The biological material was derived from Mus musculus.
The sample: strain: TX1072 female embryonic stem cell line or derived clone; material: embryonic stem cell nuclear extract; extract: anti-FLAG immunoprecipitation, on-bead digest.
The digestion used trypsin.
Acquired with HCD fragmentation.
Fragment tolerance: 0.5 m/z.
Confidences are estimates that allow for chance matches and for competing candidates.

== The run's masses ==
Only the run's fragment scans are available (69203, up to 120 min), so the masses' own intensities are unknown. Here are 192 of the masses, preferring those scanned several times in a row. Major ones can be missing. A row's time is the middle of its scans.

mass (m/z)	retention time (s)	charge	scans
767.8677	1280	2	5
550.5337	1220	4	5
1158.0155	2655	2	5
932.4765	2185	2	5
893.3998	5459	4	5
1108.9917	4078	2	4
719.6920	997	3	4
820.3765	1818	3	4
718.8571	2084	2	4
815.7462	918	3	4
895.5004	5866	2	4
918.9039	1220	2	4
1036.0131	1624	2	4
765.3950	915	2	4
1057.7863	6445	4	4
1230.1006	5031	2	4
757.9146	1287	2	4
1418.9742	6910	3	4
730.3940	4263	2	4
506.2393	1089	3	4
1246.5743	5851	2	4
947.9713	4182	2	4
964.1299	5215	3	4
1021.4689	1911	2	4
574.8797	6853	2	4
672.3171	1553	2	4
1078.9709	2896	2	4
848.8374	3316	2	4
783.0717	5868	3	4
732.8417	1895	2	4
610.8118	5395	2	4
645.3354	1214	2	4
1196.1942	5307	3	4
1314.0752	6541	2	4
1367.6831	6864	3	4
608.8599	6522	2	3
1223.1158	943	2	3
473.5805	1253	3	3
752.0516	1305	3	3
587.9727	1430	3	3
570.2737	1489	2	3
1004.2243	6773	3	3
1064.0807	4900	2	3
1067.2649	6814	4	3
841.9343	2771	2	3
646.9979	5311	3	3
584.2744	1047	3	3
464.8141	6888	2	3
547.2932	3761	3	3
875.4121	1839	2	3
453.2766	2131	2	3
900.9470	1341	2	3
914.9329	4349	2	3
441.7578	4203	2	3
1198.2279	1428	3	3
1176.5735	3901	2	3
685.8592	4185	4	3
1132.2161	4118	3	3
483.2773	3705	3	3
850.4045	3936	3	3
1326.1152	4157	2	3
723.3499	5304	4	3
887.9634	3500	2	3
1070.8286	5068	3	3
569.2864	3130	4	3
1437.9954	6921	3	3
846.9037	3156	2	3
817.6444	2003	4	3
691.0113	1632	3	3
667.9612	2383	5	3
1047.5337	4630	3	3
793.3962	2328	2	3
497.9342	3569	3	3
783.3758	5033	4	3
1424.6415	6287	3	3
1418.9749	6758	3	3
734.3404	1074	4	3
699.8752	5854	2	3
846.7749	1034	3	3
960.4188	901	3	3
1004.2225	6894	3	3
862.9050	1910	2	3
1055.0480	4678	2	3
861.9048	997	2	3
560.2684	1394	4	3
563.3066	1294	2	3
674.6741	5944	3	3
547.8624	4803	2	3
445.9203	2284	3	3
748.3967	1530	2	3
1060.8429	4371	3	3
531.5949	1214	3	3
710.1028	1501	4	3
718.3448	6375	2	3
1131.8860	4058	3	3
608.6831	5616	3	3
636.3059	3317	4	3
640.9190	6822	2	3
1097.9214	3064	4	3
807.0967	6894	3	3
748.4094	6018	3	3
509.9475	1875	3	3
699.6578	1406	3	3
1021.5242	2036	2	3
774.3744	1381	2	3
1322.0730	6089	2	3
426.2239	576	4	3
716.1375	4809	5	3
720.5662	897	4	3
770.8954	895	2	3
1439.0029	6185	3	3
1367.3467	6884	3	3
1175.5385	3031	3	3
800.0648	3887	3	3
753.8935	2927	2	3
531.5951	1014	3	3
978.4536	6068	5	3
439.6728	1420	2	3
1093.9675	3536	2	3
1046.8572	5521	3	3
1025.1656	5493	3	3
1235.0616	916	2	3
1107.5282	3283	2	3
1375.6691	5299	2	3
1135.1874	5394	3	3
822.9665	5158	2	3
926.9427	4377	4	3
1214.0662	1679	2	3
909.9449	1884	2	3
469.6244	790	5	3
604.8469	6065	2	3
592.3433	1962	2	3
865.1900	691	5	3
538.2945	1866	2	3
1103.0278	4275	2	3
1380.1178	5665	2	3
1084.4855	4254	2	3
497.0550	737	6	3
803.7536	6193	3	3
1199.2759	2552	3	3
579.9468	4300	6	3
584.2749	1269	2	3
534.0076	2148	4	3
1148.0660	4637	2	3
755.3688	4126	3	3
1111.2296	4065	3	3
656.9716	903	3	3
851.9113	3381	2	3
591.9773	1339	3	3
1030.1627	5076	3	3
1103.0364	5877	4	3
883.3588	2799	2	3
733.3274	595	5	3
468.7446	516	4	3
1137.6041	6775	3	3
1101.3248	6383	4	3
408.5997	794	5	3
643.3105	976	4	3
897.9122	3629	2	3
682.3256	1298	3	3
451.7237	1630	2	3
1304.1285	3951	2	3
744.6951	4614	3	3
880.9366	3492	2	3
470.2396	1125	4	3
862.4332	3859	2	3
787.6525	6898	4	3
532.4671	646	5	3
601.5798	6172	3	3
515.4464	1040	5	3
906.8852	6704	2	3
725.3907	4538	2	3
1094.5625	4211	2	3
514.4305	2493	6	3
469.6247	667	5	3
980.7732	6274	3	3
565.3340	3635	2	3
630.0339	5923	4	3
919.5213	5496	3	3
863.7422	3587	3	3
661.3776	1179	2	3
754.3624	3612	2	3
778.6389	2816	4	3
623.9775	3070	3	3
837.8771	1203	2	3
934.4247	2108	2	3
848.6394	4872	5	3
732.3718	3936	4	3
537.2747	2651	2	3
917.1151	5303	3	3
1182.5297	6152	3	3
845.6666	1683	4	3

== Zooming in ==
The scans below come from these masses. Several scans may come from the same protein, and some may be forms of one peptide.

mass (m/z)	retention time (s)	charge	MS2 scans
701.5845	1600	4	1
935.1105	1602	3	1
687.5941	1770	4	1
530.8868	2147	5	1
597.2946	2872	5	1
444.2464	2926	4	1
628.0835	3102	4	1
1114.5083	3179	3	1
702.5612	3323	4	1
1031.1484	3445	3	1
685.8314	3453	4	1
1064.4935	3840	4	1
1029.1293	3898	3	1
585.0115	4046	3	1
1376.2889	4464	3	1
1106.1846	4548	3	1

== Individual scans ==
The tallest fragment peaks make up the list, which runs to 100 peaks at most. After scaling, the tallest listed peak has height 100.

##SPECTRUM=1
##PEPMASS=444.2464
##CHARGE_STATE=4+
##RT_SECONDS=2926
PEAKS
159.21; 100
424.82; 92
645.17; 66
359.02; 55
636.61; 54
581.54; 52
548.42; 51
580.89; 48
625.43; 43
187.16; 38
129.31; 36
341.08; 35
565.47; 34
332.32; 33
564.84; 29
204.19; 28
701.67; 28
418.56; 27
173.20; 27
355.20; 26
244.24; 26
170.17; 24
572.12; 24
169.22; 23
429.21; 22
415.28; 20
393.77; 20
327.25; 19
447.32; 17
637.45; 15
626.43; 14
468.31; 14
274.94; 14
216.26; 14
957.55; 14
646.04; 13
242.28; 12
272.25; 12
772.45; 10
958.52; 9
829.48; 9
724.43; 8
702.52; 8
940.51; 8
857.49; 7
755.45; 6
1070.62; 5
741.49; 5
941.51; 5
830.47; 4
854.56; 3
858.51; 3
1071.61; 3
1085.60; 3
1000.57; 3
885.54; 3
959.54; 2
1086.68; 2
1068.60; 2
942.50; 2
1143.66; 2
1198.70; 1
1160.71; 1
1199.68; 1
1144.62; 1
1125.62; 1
Best candidate: EGWLQFRPLVTDKGK
Certainty: almost certain
From: Rho GTPase-activating protein 21 (Arhgap21, Q6DFV3)
Fragment matches: 129.31 is y(1)-H2O, 159.21 is immonium W, 169.22 is b(2)-H2O, 187.16 is b(2), 204.19 is y(2), 274.94 is y(5) 2+, 332.32 is y(3), 355.20 is b(3)-H2O, 429.21 is y(8) 2+ or y(4)-H2O, 447.32 is y(4), 468.31 is b(4)-H2O or y(12) 3+, 548.42 is y(5), 572.12 is y(10)-H2O 2+, 580.89 is y(10) 2+, 645.17 is y(11) 2+, 701.67 is y(12) 2+, 857.49 is y(8), 858.51 is y(8) M+1, 1160.71 is y(10)

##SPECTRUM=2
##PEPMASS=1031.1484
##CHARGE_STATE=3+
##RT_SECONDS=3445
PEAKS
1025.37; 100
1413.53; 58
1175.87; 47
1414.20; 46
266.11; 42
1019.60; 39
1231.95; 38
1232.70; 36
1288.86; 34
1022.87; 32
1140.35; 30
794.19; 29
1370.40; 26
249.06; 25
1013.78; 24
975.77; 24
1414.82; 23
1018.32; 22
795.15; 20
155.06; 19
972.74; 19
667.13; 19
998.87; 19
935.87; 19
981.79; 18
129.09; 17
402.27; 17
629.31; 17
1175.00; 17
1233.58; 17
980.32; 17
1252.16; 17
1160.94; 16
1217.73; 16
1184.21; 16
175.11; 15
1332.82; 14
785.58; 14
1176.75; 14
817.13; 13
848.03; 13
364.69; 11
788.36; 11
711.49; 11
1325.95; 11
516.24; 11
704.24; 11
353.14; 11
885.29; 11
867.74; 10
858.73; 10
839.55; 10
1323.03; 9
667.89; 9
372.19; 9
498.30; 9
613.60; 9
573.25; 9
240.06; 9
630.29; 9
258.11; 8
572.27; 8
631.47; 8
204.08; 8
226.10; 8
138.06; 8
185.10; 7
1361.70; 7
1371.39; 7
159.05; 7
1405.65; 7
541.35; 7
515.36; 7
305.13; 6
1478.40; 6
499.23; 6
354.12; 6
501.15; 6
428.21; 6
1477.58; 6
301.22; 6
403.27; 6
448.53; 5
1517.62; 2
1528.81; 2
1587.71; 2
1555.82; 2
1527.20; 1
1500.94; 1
Best candidate: HQSYILAVNDQ[Deamidated]ETGSDTTCWLPNDARR
Certainty: about even
Lower-ranked matches: HQSYILAVN[Deamidated]DQETGSDTTCWLPNDARR - less likely; HQSYILAVNDQETGSDTTCWLPNDARR with an M+1 precursor - less likely
From: Rho GTPase-activating protein 21 (Arhgap21, Q6DFV3), if the peptide is right
Fragment matches (top candidate): 159.05 is immonium W, 175.11 is y(1), 249.06 is b(2)-NH3, 266.11 is b(2), 353.14 is b(3), 364.69 is y(6) 2+, 402.27 is y(3), 403.27 is y(3) M+1, 498.30 is b(4)-H2O, 516.24 is b(4), 629.31 is b(5), 630.29 is b(5) M+1, 667.13 is y(11) 2+, 975.77 is y(17) 2+, 981.79 is b(18) 2+, 1025.37 is prec-H2O 3+, 1140.35 is y(20) 2+, 1175.87 is y(21) 2+, 1231.95 is y(22) 2+, 1288.86 is y(23) 2+, 1332.82 is y(11), 1370.40 is y(24) 2+, 1413.53 is y(25) 2+, 1477.58 is y(26) 2+, 1517.62 is y(13)-NH3

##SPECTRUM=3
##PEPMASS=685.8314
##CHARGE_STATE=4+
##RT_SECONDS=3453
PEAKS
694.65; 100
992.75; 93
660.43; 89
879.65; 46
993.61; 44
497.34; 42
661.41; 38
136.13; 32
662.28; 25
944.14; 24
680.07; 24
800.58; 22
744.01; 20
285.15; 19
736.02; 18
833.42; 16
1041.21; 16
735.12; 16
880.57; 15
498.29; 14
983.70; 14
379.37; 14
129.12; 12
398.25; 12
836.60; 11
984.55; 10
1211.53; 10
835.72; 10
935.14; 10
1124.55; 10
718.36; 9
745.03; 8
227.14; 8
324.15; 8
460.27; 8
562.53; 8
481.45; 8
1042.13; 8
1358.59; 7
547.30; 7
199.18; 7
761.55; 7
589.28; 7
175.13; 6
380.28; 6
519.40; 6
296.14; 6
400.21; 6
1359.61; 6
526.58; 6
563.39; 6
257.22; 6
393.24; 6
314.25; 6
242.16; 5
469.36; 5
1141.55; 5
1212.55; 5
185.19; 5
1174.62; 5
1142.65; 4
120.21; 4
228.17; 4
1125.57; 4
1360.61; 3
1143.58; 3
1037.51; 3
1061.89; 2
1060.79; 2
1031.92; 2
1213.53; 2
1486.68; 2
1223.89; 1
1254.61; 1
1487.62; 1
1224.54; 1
Best candidate: HFIVYPPESAIQFSYKDEENGNR
Certainty: almost certain
From: Rho GTPase-activating protein 21 (Arhgap21, Q6DFV3)
Fragment matches: 120.21 is immonium F, 136.13 is immonium Y, 175.13 is y(1), 257.22 is a(2), 285.15 is b(2), 379.37 is b(6) 2+, 398.25 is b(3), 460.27 is y(4), 469.36 is a(4), 481.45 is y(8) 2+, 497.34 is b(4), 498.29 is b(4) M+1, 589.28 is y(5), 660.43 is b(5), 661.41 is b(5) M+1, 680.07 is y(11) 2+, 694.65 is y(18) 3+, 718.36 is y(6), 735.12 is y(12)-H2O 2+, 744.01 is y(12) 2+, 800.58 is y(13) 2+, 833.42 is y(7), 835.72 is y(14) 2+, 879.65 is y(15) 2+, 935.14 is y(16)-H2O 2+, 944.14 is y(16) 2+, 983.70 is b(8) or y(17)-H2O 2+, 992.75 is y(17) 2+, 1041.21 is y(18) 2+, 1124.55 is y(9), 1125.57 is y(9) M+1, 1141.55 is b(10), 1142.65 is b(10) M+1, 1211.53 is y(10), 1212.55 is y(10) M+1, 1254.61 is b(11), 1358.59 is y(11), 1359.61 is y(11) M+1, 1486.68 is y(12), 1487.62 is y(12) M+1

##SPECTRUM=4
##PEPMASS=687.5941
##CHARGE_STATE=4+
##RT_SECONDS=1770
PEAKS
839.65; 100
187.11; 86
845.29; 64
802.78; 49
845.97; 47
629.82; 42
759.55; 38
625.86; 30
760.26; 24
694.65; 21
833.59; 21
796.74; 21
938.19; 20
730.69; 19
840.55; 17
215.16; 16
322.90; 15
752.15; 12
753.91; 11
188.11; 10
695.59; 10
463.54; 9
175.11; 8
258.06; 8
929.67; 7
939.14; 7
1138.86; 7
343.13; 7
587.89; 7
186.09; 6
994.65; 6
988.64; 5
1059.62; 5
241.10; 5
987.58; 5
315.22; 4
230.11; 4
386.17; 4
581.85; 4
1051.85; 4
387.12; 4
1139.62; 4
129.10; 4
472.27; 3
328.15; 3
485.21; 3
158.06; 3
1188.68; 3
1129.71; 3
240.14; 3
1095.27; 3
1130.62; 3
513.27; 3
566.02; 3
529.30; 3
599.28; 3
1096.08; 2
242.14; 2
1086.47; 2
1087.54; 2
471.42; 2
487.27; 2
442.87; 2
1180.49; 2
Best candidate: TIQESSNLNEEDTGVTNRDLISRR
Certainty: almost certain
From: Rho GTPase-activating protein 21 (Arhgap21, Q6DFV3)
Fragment matches: 158.06 is y(1)-NH3, 175.11 is y(1), 187.11 is a(2), 215.16 is b(2), 315.22 is a(3), 322.90 is y(5) 2+, 343.13 is b(3), 463.54 is y(12) 3+, 472.27 is b(4), 513.27 is y(4)-H2O, 566.02 is y(9) 2+, 625.86 is y(16) 3+, 694.65 is y(12) 2+, 730.69 is y(19) 3+, 752.15 is y(13) 2+, 759.55 is y(6), 760.26 is b(7), 796.74 is y(21)-H2O 3+ or y(21)-NH3 3+, 802.78 is y(21) 3+, 845.29 is y(22) 3+, 938.19 is y(16) 2+, 987.58 is b(9), 994.65 is y(17) 2+, 1095.27 is y(19) 2+, 1138.86 is y(20) 2+

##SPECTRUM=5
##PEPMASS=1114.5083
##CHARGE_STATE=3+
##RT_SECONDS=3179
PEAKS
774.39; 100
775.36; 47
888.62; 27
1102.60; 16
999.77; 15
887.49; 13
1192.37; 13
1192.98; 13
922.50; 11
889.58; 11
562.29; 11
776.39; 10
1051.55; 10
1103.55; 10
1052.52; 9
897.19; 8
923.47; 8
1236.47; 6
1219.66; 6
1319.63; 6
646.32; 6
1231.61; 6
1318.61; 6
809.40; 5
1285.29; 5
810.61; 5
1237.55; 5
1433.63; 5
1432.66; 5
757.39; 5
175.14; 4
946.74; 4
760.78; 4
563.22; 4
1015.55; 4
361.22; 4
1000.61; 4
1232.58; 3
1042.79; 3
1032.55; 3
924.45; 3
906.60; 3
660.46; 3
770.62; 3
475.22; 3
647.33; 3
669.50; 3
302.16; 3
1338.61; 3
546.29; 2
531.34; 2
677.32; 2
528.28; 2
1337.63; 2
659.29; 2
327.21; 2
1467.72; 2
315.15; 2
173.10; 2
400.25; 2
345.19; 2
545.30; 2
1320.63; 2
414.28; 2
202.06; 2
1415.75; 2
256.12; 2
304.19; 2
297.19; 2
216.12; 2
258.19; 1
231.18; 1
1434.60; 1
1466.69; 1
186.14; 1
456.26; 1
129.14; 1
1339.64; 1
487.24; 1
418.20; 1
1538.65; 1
Best candidate: TRSWDYIEGQTEATATVNSESQIPDSNGER
Certainty: almost certain
From: Rho GTPase-activating protein 21 (Arhgap21, Q6DFV3)
Fragment matches: 175.14 is y(1), 258.19 is b(2), 304.19 is y(2), 327.21 is b(3)-H2O, 345.19 is b(3), 361.22 is y(3), 475.22 is y(4), 531.34 is b(4), 562.29 is y(5), 563.22 is y(5) M+1, 646.32 is b(5), 647.33 is b(5) M+1, 659.29 is y(6)-H2O, 669.50 is b(11) 2+, 677.32 is y(6), 757.39 is y(7)-NH3, 774.39 is y(7), 775.36 is y(7) M+1, 809.40 is b(6), 887.49 is y(8), 897.19 is b(16)-H2O 2+, 922.50 is b(7), 923.47 is b(7) M+1, 1015.55 is y(9), 1051.55 is b(8), 1102.60 is y(10), 1103.55 is y(10) M+1, 1231.61 is y(11), 1232.58 is y(11) M+1, 1236.47 is b(10), 1237.55 is b(10) M+1, 1318.61 is y(12), 1319.63 is b(11)-H2O, 1320.63 is b(11)-H2O M+1, 1337.63 is b(11), 1432.66 is y(13), 1433.63 is y(13) M+1, 1466.69 is b(12)

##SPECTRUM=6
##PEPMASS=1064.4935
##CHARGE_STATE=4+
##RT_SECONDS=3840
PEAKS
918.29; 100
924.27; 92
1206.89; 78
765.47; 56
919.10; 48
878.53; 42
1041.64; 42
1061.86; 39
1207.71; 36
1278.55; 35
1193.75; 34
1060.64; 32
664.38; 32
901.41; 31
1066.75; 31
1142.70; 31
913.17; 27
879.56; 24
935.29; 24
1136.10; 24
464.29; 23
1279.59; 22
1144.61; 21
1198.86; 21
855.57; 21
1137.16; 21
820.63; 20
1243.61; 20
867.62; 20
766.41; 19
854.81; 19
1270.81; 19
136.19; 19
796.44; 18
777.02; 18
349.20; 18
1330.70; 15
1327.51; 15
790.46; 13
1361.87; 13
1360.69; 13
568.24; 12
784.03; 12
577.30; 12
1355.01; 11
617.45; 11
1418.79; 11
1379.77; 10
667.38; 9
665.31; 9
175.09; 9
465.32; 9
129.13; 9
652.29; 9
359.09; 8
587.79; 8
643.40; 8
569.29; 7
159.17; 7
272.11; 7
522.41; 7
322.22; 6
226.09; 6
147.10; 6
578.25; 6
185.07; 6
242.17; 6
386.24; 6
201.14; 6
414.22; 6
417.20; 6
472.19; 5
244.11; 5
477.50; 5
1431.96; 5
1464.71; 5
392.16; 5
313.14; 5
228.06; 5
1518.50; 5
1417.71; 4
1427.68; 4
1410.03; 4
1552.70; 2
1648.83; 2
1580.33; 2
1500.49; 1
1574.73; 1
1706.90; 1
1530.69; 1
Best candidate: KSTS[Phospho]PETKHSEFLSIAGTTTSDYSTTSSTTYLTSLDSSR
Certainty: more likely than not
Lower-ranked matches: KS[Phospho]TSPETKHSEFLSIAGTTTSDYSTTSSTTYLTSLDSSR - less likely; KSTSPETKHS[Phospho]EFLSIAGTTTSDYSTTSSTTYLTSLDSSR - less likely
Positional isomers that this scan does not fully resolve.
From: Rho GTPase-activating protein 21 (Arhgap21, Q6DFV3)
Fragment matches (top candidate): 136.19 is immonium Y, 159.17 is b(3) 2+, 175.09 is y(1) or y(3) 2+, 242.17 is b(5)-H3PO4 2+, 349.20 is y(3), 386.24 is b(4)-H3PO4, 464.29 is y(4), 465.32 is y(4) M+1, 577.30 is y(5), 578.25 is y(5) M+1, 664.38 is y(6), 665.31 is y(6) M+1, 765.47 is y(7), 766.41 is y(7) M+1, 777.02 is b(13) 2+, 796.44 is b(22) 3+, 820.63 is b(14) 2+, 878.53 is y(8), 879.56 is y(8) M+1, 1041.64 is y(9), 1136.10 is b(21) 2+, 1142.70 is y(10), 1144.61 is b(22)-H3PO4 2+, 1193.75 is b(22) 2+, 1243.61 is y(11), 1330.70 is y(12), 1417.71 is y(13), 1552.70 is b(13), 1706.90 is y(16)

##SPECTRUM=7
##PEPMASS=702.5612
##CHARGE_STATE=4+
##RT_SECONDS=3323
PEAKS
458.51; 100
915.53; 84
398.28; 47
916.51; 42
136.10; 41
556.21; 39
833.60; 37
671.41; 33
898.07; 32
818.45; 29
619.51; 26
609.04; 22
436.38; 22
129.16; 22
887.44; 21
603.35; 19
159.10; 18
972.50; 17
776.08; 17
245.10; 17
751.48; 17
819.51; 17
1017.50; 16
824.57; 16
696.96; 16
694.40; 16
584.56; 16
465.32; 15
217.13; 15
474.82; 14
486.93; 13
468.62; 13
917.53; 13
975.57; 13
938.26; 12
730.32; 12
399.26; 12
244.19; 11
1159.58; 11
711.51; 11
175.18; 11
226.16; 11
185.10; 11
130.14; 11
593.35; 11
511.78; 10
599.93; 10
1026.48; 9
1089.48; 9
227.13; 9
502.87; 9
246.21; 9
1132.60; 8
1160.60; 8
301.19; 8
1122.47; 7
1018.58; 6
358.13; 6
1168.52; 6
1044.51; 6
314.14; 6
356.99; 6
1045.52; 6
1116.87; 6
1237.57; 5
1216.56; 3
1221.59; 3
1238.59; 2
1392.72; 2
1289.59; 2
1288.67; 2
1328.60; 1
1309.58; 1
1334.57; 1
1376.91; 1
Best candidate: NKDGKDQGEPVS[Phospho]PSEDEPFSWPGPK
Certainty: highly likely
Lower-ranked matches: NKDGKDQGEPVSPS[Phospho]EDEPFSWPGPK - less likely
Positional isomers that this scan does not fully resolve.
From: Rho GTPase-activating protein 21 (Arhgap21, Q6DFV3)
Fragment matches (top candidate): 129.16 is y(1)-H2O, 159.10 is immonium W, 226.16 is b(2)-NH3 or y(2)-H2O, 244.19 is y(2), 301.19 is y(3), 358.13 is b(3), 398.28 is y(4), 399.26 is y(4) M+1, 458.51 is y(8) 2+, 486.93 is b(9) 2+, 556.21 is b(16)-H3PO4 3+, 619.51 is b(12)-H3PO4 2+, 671.41 is y(6), 711.51 is b(14)-H3PO4 2+, 751.48 is b(14)-H2O 2+, 776.08 is b(15)-H3PO4 2+, 818.45 is y(7), 819.51 is y(7) M+1, 833.60 is b(16)-H3PO4 2+, 898.07 is b(17)-H3PO4 2+, 915.53 is y(8), 916.51 is y(8) M+1, 972.50 is b(9), 1026.48 is y(19)-H3PO4 2+ or y(9)-H2O, 1044.51 is y(9), 1159.58 is y(10), 1160.60 is y(10) M+1, 1168.52 is b(11), 1216.56 is y(22)-H2O 2+, 1237.57 is b(12)-H3PO4, 1238.59 is b(12)-H3PO4 M+1, 1288.67 is y(11), 1289.59 is y(11) M+1, 1334.57 is b(13)-H3PO4

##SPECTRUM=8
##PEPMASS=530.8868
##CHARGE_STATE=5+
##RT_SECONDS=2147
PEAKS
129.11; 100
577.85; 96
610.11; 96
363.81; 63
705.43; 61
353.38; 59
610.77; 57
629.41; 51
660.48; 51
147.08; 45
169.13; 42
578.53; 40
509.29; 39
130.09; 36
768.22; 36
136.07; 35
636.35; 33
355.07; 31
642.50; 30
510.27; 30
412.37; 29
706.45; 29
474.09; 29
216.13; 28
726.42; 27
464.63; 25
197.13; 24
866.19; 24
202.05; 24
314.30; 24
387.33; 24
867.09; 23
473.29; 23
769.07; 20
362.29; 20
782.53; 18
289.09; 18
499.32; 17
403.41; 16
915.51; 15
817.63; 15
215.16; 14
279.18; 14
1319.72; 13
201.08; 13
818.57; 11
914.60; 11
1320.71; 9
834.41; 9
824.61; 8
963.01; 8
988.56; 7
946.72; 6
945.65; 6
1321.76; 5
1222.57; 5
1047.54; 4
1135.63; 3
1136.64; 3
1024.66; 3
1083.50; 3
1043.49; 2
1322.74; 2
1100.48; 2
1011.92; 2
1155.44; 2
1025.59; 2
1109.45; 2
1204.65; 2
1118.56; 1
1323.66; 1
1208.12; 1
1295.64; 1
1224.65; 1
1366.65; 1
Best candidate: SNSLKVPPPPVSKPSFSQHSLASMK
Certainty: almost certain
From: Rho GTPase-activating protein 21 (Arhgap21, Q6DFV3)
Fragment matches: 129.11 is y(1)-H2O, 147.08 is y(1), 202.05 is b(2), 289.09 is b(3), 363.81 is b(7) 2+, 387.33 is y(7) 2+, 412.37 is b(8) 2+, 509.29 is b(10) 2+, 577.85 is y(16) 3+, 610.11 is y(17) 3+, 629.41 is b(6), 636.35 is y(6), 642.50 is y(18) 3+, 660.48 is y(12) 2+, 726.42 is b(7), 768.22 is y(14) 2+, 817.63 is y(15) 2+, 866.19 is y(16) 2+, 914.60 is y(17) 2+, 963.01 is y(18) 2+, 988.56 is y(9), 1011.92 is y(19) 2+, 1135.63 is y(10), 1136.64 is y(10) M+1, 1222.57 is y(11), 1319.72 is y(12), 1320.71 is y(12) M+1

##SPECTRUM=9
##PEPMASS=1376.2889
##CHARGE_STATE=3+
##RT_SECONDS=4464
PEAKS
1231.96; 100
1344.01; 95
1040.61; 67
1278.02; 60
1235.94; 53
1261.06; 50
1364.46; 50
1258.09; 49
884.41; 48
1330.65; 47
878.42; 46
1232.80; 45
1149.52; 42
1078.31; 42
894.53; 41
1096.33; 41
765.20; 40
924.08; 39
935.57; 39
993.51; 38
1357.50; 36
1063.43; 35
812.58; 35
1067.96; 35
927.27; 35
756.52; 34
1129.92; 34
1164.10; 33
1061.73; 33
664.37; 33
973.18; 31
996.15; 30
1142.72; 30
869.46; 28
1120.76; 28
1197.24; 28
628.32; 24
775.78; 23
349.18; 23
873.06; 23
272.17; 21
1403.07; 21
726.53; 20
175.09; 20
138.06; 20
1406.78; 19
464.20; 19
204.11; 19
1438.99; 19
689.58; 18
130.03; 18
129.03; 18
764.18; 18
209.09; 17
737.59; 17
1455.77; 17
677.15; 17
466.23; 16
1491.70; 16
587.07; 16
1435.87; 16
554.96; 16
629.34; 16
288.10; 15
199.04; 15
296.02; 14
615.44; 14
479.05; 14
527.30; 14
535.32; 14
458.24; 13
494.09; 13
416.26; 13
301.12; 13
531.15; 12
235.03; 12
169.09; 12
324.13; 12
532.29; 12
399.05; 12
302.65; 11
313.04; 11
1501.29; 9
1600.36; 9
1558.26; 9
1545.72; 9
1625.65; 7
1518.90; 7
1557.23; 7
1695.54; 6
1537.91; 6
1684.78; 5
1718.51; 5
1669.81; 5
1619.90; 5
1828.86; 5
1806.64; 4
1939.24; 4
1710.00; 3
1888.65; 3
Best candidate: STS[Phospho]PETKHSEFLSIAGTTTSDYSTTSSTTYLTSLDSSR
Certainty: less likely
Lower-ranked matches: S[Phospho]TSPETKHSEFLSIAGTTTSDYSTTSSTTYLTSLDSSR - less likely; STSPETKHSEFLS[Phospho]IAGTTTSDYSTTSSTTYLTSLDSSR - less likely; STSPETKHS[Phospho]EFLSIAGTTTSDYSTTSSTTYLTSLDSSR - less likely
Positional isomers that this scan does not fully resolve.
From: Rho GTPase-activating protein 21 (Arhgap21, Q6DFV3), if the peptide is right
Fragment matches (top candidate): 175.09 is y(1), 349.18 is y(3), 464.20 is y(4), 664.37 is y(6), 756.52 is b(13) 2+, 764.18 is b(14)-H3PO4 2+, 765.20 is y(7), 878.42 is y(8), 927.27 is b(17) 2+ or b(26)-H2O 3+, 935.57 is y(17) 2+, 996.15 is b(28) 3+, 1129.92 is b(21) 2+, 1142.72 is y(10), 1258.09 is y(35) 3+, 1330.65 is y(12), 1344.01 is prec-H3PO4 3+, 1518.90 is y(14), 1537.91 is y(29)-H2O 2+, 1619.90 is y(15), 1625.65 is b(30) 2+, 1695.54 is b(15), 1828.86 is y(34)-H2O 2+

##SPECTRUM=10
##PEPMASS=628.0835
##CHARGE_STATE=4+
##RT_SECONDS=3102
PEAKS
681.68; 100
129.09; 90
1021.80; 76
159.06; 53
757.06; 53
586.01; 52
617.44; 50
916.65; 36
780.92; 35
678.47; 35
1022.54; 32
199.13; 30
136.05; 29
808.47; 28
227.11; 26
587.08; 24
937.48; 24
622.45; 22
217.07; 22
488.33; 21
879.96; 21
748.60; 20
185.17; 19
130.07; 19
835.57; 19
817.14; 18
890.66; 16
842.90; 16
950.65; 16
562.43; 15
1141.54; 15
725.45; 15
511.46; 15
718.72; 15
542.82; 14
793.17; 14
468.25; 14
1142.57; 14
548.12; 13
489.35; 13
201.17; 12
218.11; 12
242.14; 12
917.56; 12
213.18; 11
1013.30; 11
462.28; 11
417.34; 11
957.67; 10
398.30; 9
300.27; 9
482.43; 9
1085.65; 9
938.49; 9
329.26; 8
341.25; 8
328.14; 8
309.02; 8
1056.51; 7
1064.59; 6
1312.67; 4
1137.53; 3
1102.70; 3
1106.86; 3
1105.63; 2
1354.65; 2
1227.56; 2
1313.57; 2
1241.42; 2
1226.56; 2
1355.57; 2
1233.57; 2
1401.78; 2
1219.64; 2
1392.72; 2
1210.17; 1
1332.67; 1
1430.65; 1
Best candidate: KLPEPLFTNDKYADFIEANRK
Certainty: almost certain
From: Rho GTPase-activating protein 21 (Arhgap21, Q6DFV3)
Fragment matches: 129.09 is y(1)-H2O, 136.05 is immonium Y, 242.14 is b(2), 309.02 is y(5) 2+, 417.34 is y(3), 468.25 is b(4), 488.33 is y(4), 562.43 is y(14) 3+, 617.44 is y(5), 678.47 is b(6), 681.68 is y(17) 3+, 757.06 is y(19) 3+, 817.14 is b(14) 2+, 842.90 is y(14) 2+, 890.66 is b(15) 2+, 916.65 is y(15) 2+, 1021.80 is y(17) 2+, 1022.54 is b(9)-H2O, 1137.53 is b(10)-H2O, 1226.56 is y(10), 1354.65 is y(11), 1355.57 is y(11) M+1

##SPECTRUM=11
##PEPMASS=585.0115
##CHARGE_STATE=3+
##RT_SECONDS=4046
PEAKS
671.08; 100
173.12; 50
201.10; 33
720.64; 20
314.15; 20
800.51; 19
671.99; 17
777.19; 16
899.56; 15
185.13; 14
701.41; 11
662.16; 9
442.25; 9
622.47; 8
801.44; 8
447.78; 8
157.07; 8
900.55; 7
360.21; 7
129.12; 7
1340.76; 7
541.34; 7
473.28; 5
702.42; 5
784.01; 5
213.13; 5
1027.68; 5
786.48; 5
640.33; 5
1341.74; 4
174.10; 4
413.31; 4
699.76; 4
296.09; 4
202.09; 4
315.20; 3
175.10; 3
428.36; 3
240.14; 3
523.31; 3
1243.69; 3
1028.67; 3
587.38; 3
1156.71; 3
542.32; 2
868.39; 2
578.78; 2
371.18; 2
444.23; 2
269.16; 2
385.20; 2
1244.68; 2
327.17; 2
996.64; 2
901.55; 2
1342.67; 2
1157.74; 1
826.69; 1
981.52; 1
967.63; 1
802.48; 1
Best candidate: TVIVPSEKVVDLLANR
Certainty: almost certain
From: Rho GTPase-activating protein 21 (Arhgap21, Q6DFV3)
Fragment matches: 157.07 is y(1)-H2O, 173.12 is a(2), 201.10 is b(2), 314.15 is b(3), 360.21 is y(3), 413.31 is b(4), 447.78 is y(12) 3+, 473.28 is y(4), 578.78 is y(10) 2+, 622.47 is y(11) 2+, 662.16 is y(12)-H2O 2+, 671.08 is y(12) 2+, 701.41 is y(6), 702.42 is y(6) M+1, 720.64 is y(13) 2+, 777.19 is y(14) 2+, 800.51 is y(7), 801.44 is y(7) M+1, 899.56 is y(8), 900.55 is y(8) M+1, 1027.68 is y(9), 1028.67 is y(9) M+1, 1156.71 is y(10), 1157.74 is y(10) M+1, 1243.69 is y(11), 1244.68 is y(11) M+1, 1340.76 is y(12), 1341.74 is y(12) M+1

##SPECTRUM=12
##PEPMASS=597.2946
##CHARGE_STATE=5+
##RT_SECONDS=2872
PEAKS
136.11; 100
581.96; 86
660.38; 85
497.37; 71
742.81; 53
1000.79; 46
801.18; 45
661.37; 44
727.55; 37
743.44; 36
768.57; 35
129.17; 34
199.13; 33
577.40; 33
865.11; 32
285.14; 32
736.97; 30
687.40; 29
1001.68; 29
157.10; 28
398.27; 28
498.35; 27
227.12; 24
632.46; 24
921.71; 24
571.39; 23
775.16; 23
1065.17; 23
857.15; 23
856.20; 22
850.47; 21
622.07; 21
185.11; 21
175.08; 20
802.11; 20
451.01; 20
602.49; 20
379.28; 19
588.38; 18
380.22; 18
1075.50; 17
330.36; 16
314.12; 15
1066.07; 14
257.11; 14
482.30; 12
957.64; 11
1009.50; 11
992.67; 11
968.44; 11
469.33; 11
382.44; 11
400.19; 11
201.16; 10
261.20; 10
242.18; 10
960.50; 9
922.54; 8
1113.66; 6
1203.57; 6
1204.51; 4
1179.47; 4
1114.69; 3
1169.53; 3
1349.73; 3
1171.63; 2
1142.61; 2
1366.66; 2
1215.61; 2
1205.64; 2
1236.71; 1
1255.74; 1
Compared with scan 3, this peptide measures about 242.14 Da heavier. Recurring here: scan 3's b(2), b(3), b(4), b(5) and b(6) 2+. Moved by the same mass, divided by the ion's charge: that scan's y(6) to 960.50 (y(9) here), y(7) to 1075.50 (y(10) here), y(8) 2+ to 602.49 (y(11) 2+ here), y(9) to 1366.66 (y(12) here), y(11) 2+ to 801.18 (y(14) 2+ here).
Best candidate: HFIVYPPESAIQFSYKDEENGNRGGK
Certainty: almost certain
From: Rho GTPase-activating protein 21 (Arhgap21, Q6DFV3)
Fragment matches: 129.17 is y(1)-H2O, 136.11 is immonium Y, 257.11 is a(2), 261.20 is y(3), 285.14 is b(2), 379.28 is b(6) 2+, 398.27 is b(3), 400.19 is y(4)-NH3, 469.33 is a(4), 497.37 is b(4), 498.35 is b(4) M+1, 577.40 is y(15) 3+, 588.38 is y(6), 602.49 is y(11) 2+, 632.46 is a(5) or y(17)-H2O 3+, 660.38 is b(5), 661.37 is b(5) M+1, 727.55 is y(13) 2+, 742.81 is y(20) 3+, 775.16 is y(21) 3+, 801.18 is y(14) 2+, 856.20 is b(22) 3+ or y(15)-H2O 2+, 865.11 is y(15) 2+, 921.71 is y(16) 2+, 960.50 is y(9), 1000.79 is y(18) 2+, 1065.17 is y(19) 2+, 1075.50 is y(10), 1203.57 is y(11), 1204.51 is y(11) M+1, 1236.71 is b(11)-H2O, 1366.66 is y(12)

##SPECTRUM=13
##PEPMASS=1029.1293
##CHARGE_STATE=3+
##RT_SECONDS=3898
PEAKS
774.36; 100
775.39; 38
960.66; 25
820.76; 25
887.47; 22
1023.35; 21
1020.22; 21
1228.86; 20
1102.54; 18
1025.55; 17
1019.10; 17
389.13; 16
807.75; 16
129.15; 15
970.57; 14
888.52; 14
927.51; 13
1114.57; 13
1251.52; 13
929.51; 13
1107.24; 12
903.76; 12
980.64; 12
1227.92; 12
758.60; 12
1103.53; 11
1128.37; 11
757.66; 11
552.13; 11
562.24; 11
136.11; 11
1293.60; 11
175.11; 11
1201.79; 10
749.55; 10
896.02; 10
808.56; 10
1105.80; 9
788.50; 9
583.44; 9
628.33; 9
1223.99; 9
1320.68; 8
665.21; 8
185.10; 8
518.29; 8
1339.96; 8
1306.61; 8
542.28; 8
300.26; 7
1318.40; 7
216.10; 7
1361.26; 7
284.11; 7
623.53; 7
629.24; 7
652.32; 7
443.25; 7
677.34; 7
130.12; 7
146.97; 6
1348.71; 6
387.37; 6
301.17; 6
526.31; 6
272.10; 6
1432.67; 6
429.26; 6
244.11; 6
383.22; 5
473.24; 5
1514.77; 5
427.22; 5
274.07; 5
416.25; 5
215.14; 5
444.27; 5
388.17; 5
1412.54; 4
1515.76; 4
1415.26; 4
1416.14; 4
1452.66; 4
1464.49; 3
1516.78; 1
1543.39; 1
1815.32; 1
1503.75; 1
Best candidate: SWDYIEGQTEATATVNSESQIPDSNGER with an M+1 precursor
Certainty: highly likely
From: Rho GTPase-activating protein 21 (Arhgap21, Q6DFV3)
Fragment matches: 136.11 is immonium Y, 175.11 is y(1), 274.07 is b(2), 389.13 is b(3), 552.13 is b(4) or y(10) 2+, 562.24 is y(5), 665.21 is b(5), 677.34 is y(6), 774.36 is y(7), 775.39 is y(7) M+1, 887.47 is y(8), 888.52 is y(8) M+1, 927.51 is b(17) 2+, 929.51 is y(18)-H2O 2+, 1102.54 is y(10), 1103.53 is y(10) M+1, 1201.79 is y(23)-H2O 2+, 1348.71 is y(25) 2+, 1432.67 is y(13), 1452.66 is b(13), 1514.77 is y(14)-NH3, 1515.76 is y(14)-NH3 M+1

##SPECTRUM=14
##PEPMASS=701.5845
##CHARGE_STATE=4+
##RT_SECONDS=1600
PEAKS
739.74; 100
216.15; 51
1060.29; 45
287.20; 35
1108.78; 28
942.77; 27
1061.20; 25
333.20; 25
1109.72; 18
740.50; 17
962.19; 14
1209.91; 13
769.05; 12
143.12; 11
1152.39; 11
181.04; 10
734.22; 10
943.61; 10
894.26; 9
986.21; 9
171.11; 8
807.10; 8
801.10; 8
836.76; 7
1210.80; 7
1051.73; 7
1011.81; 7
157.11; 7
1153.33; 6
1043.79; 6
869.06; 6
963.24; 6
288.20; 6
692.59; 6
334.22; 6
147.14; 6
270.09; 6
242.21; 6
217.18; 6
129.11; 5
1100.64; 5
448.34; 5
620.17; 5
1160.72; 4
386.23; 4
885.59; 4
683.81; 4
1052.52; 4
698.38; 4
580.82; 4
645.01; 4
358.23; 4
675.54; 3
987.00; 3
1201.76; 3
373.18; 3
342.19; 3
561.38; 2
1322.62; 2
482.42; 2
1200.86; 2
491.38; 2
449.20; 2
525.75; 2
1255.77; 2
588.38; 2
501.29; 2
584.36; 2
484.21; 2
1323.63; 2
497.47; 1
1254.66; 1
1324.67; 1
Best candidate: SQAVDSPPVSVNHYSANSHQHIDWK
Certainty: almost certain
From: Rho GTPase-activating protein 21 (Arhgap21, Q6DFV3)
Fragment matches: 129.11 is y(1)-H2O, 147.14 is y(1), 216.15 is b(2), 270.09 is b(3)-NH3, 287.20 is b(3), 333.20 is y(2), 386.23 is b(4), 448.34 is y(3), 449.20 is y(3) M+1, 482.42 is y(7) 2+, 501.29 is b(5), 561.38 is y(4), 588.38 is b(6), 698.38 is y(5), 739.74 is y(19) 3+, 962.19 is y(16) 2+, 1011.81 is y(17) 2+, 1060.29 is y(18) 2+, 1108.78 is y(19) 2+, 1152.39 is y(20) 2+, 1209.91 is y(21) 2+, 1322.62 is y(11), 1323.63 is y(11) M+1

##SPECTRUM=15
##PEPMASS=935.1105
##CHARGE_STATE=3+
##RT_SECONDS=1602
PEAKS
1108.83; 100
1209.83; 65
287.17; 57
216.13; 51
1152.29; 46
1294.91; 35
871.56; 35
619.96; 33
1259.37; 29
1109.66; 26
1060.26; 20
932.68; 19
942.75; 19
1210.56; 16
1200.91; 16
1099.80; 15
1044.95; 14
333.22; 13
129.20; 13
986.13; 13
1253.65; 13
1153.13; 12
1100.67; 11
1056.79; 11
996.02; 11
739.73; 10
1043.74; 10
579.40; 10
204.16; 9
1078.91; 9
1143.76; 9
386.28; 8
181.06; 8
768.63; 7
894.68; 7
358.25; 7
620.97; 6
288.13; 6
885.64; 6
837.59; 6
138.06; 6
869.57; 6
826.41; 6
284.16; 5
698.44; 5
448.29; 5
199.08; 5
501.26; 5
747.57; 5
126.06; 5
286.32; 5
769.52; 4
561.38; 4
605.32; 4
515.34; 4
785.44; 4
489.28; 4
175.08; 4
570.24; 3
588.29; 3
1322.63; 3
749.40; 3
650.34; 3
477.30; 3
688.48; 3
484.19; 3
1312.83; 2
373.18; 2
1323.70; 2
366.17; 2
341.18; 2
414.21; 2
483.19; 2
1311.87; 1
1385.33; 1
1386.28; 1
The same neutral mass as scan 14, in a different charge state and at about the same time. The peaks in common include scan 14's y(4), y(5), y(11), y(18) 2+, y(19) 2+, y(19) 3+, y(20) 2+ and y(21) 2+.
Best candidate: SQAVDSPPVSVNHYSANSHQHIDWK
Certainty: almost certain
From: Rho GTPase-activating protein 21 (Arhgap21, Q6DFV3)
Fragment matches: 129.20 is y(1)-H2O, 199.08 is b(2)-NH3, 216.13 is b(2), 287.17 is b(3), 333.22 is y(2), 358.25 is a(4), 386.28 is b(4), 448.29 is y(3), 484.19 is b(5)-NH3, 501.26 is b(5), 561.38 is y(4), 570.24 is b(6)-H2O, 588.29 is b(6), 698.44 is y(5), 739.73 is y(19) 3+, 826.41 is y(6), 1044.95 is b(20)-NH3 2+ or b(20)-H2O 2+, 1060.26 is y(18) 2+, 1099.80 is y(19)-H2O 2+, 1108.83 is y(19) 2+, 1152.29 is y(20) 2+, 1200.91 is y(21)-H2O 2+ or y(21)-NH3 2+, 1209.83 is y(21) 2+, 1259.37 is y(22) 2+, 1294.91 is y(23) 2+, 1322.63 is y(11), 1323.70 is y(11) M+1

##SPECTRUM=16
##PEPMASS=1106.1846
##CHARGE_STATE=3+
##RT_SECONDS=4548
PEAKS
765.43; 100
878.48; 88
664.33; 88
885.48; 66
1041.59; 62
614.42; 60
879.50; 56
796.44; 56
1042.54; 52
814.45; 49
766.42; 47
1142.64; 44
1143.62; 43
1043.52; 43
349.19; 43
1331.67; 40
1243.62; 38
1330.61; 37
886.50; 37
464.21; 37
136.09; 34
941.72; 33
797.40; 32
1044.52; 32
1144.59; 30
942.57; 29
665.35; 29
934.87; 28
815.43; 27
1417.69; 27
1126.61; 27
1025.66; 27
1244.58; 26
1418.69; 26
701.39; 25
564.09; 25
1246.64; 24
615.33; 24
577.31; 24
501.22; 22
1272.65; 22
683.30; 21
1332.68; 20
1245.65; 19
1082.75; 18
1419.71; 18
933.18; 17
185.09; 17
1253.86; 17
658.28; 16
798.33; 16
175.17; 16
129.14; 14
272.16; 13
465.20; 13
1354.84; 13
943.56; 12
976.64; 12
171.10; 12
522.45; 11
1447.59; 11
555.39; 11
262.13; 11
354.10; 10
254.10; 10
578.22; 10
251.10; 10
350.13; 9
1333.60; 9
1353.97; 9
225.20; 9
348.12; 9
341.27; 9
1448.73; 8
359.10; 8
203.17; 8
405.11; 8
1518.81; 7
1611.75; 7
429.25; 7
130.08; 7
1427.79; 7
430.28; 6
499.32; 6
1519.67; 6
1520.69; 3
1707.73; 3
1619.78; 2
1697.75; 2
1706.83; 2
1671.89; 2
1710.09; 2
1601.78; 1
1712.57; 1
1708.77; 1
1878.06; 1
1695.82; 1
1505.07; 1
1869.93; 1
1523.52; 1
Best candidate: HSEFLSIAGTTTSDYSTTSSTTYLTSLDSSR
Certainty: almost certain
From: Rho GTPase-activating protein 21 (Arhgap21, Q6DFV3)
Fragment matches: 136.09 is immonium Y, 175.17 is y(1), 225.20 is b(2), 251.10 is b(4) 2+, 262.13 is y(2), 349.19 is y(3), 350.13 is y(3) M+1, 354.10 is b(3), 464.21 is y(4), 465.20 is y(4) M+1, 501.22 is b(4), 522.45 is b(10) 2+, 577.31 is y(5), 578.22 is y(5) M+1, 614.42 is b(5), 615.33 is b(5) M+1, 664.33 is y(6), 665.35 is y(6) M+1, 683.30 is b(6)-H2O, 701.39 is b(6), 765.43 is y(7), 766.42 is y(7) M+1, 796.44 is b(7)-H2O, 797.40 is b(7)-H2O M+1, 814.45 is b(7), 815.43 is b(7) M+1, 878.48 is y(8), 879.50 is y(8) M+1, 885.48 is b(8), 886.50 is b(8) M+1, 941.72 is b(18)-H2O 2+, 1041.59 is y(9), 1126.61 is b(11)-H2O, 1142.64 is y(10), 1243.62 is y(11), 1244.58 is y(11) M+1, 1330.61 is y(12), 1417.69 is y(13), 1418.69 is y(13) M+1, 1447.59 is b(14), 1448.73 is b(14) M+1, 1518.81 is y(14), 1519.67 is y(14) M+1, 1619.78 is y(15), 1697.75 is b(16), 1706.83 is y(16), 1869.93 is y(17)

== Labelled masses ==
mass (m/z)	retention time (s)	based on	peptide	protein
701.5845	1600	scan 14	SQAVDSPPVSVNHYSANSHQHIDWK	Arhgap21
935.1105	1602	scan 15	SQAVDSPPVSVNHYSANSHQHIDWK	Arhgap21
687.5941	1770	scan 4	TIQESSNLNEEDTGVTNRDLISRR	Arhgap21
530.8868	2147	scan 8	SNSLKVPPPPVSKPSFSQHSLASMK	Arhgap21
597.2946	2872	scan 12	HFIVYPPESAIQFSYKDEENGNRGGK	Arhgap21
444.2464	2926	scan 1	EGWLQFRPLVTDKGK	Arhgap21
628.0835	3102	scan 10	KLPEPLFTNDKYADFIEANRK	Arhgap21
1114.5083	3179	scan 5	TRSWDYIEGQTEATATVNSESQIPDSNGER	Arhgap21
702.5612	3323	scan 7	NKDGKDQGEPVS[Phospho]PSEDEPFSWPGPK (site uncertain)	Arhgap21
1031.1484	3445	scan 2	HQSYILAVNDQ[Deamidated]ETGSDTTCWLPNDARR (uncertain)	Arhgap21, if the peptide is right
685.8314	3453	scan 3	HFIVYPPESAIQFSYKDEENGNR	Arhgap21
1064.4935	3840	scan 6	KSTS[Phospho]PETKHSEFLSIAGTTTSDYSTTSSTTYLTSLDSSR (site uncertain)	Arhgap21
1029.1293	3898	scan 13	SWDYIEGQTEATATVNSESQIPDSNGER with an M+1 precursor	Arhgap21
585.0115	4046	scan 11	TVIVPSEKVVDLLANR	Arhgap21
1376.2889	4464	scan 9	STS[Phospho]PETKHSEFLSIAGTTTSDYSTTSSTTYLTSLDSSR (only a guess)	Arhgap21, if the peptide is right
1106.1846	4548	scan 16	HSEFLSIAGTTTSDYSTTSSTTYLTSLDSSR	Arhgap21

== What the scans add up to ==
- Scans 1, 3, 4, 5, 6, 7, 8, 10, 11, 12, 13, 14, 15 and 16: 13 peptides of Rho GTPase-activating protein 21 (Arhgap21, Q6DFV3). These scans cover residues 31-55, 72-97, 269-284, 358-382, 488-517, 617-641, 929-943, 1028-1051, 1223-1243 and 1552-1590 of its 1945 residues. Scans 2 and 9 may belong here too.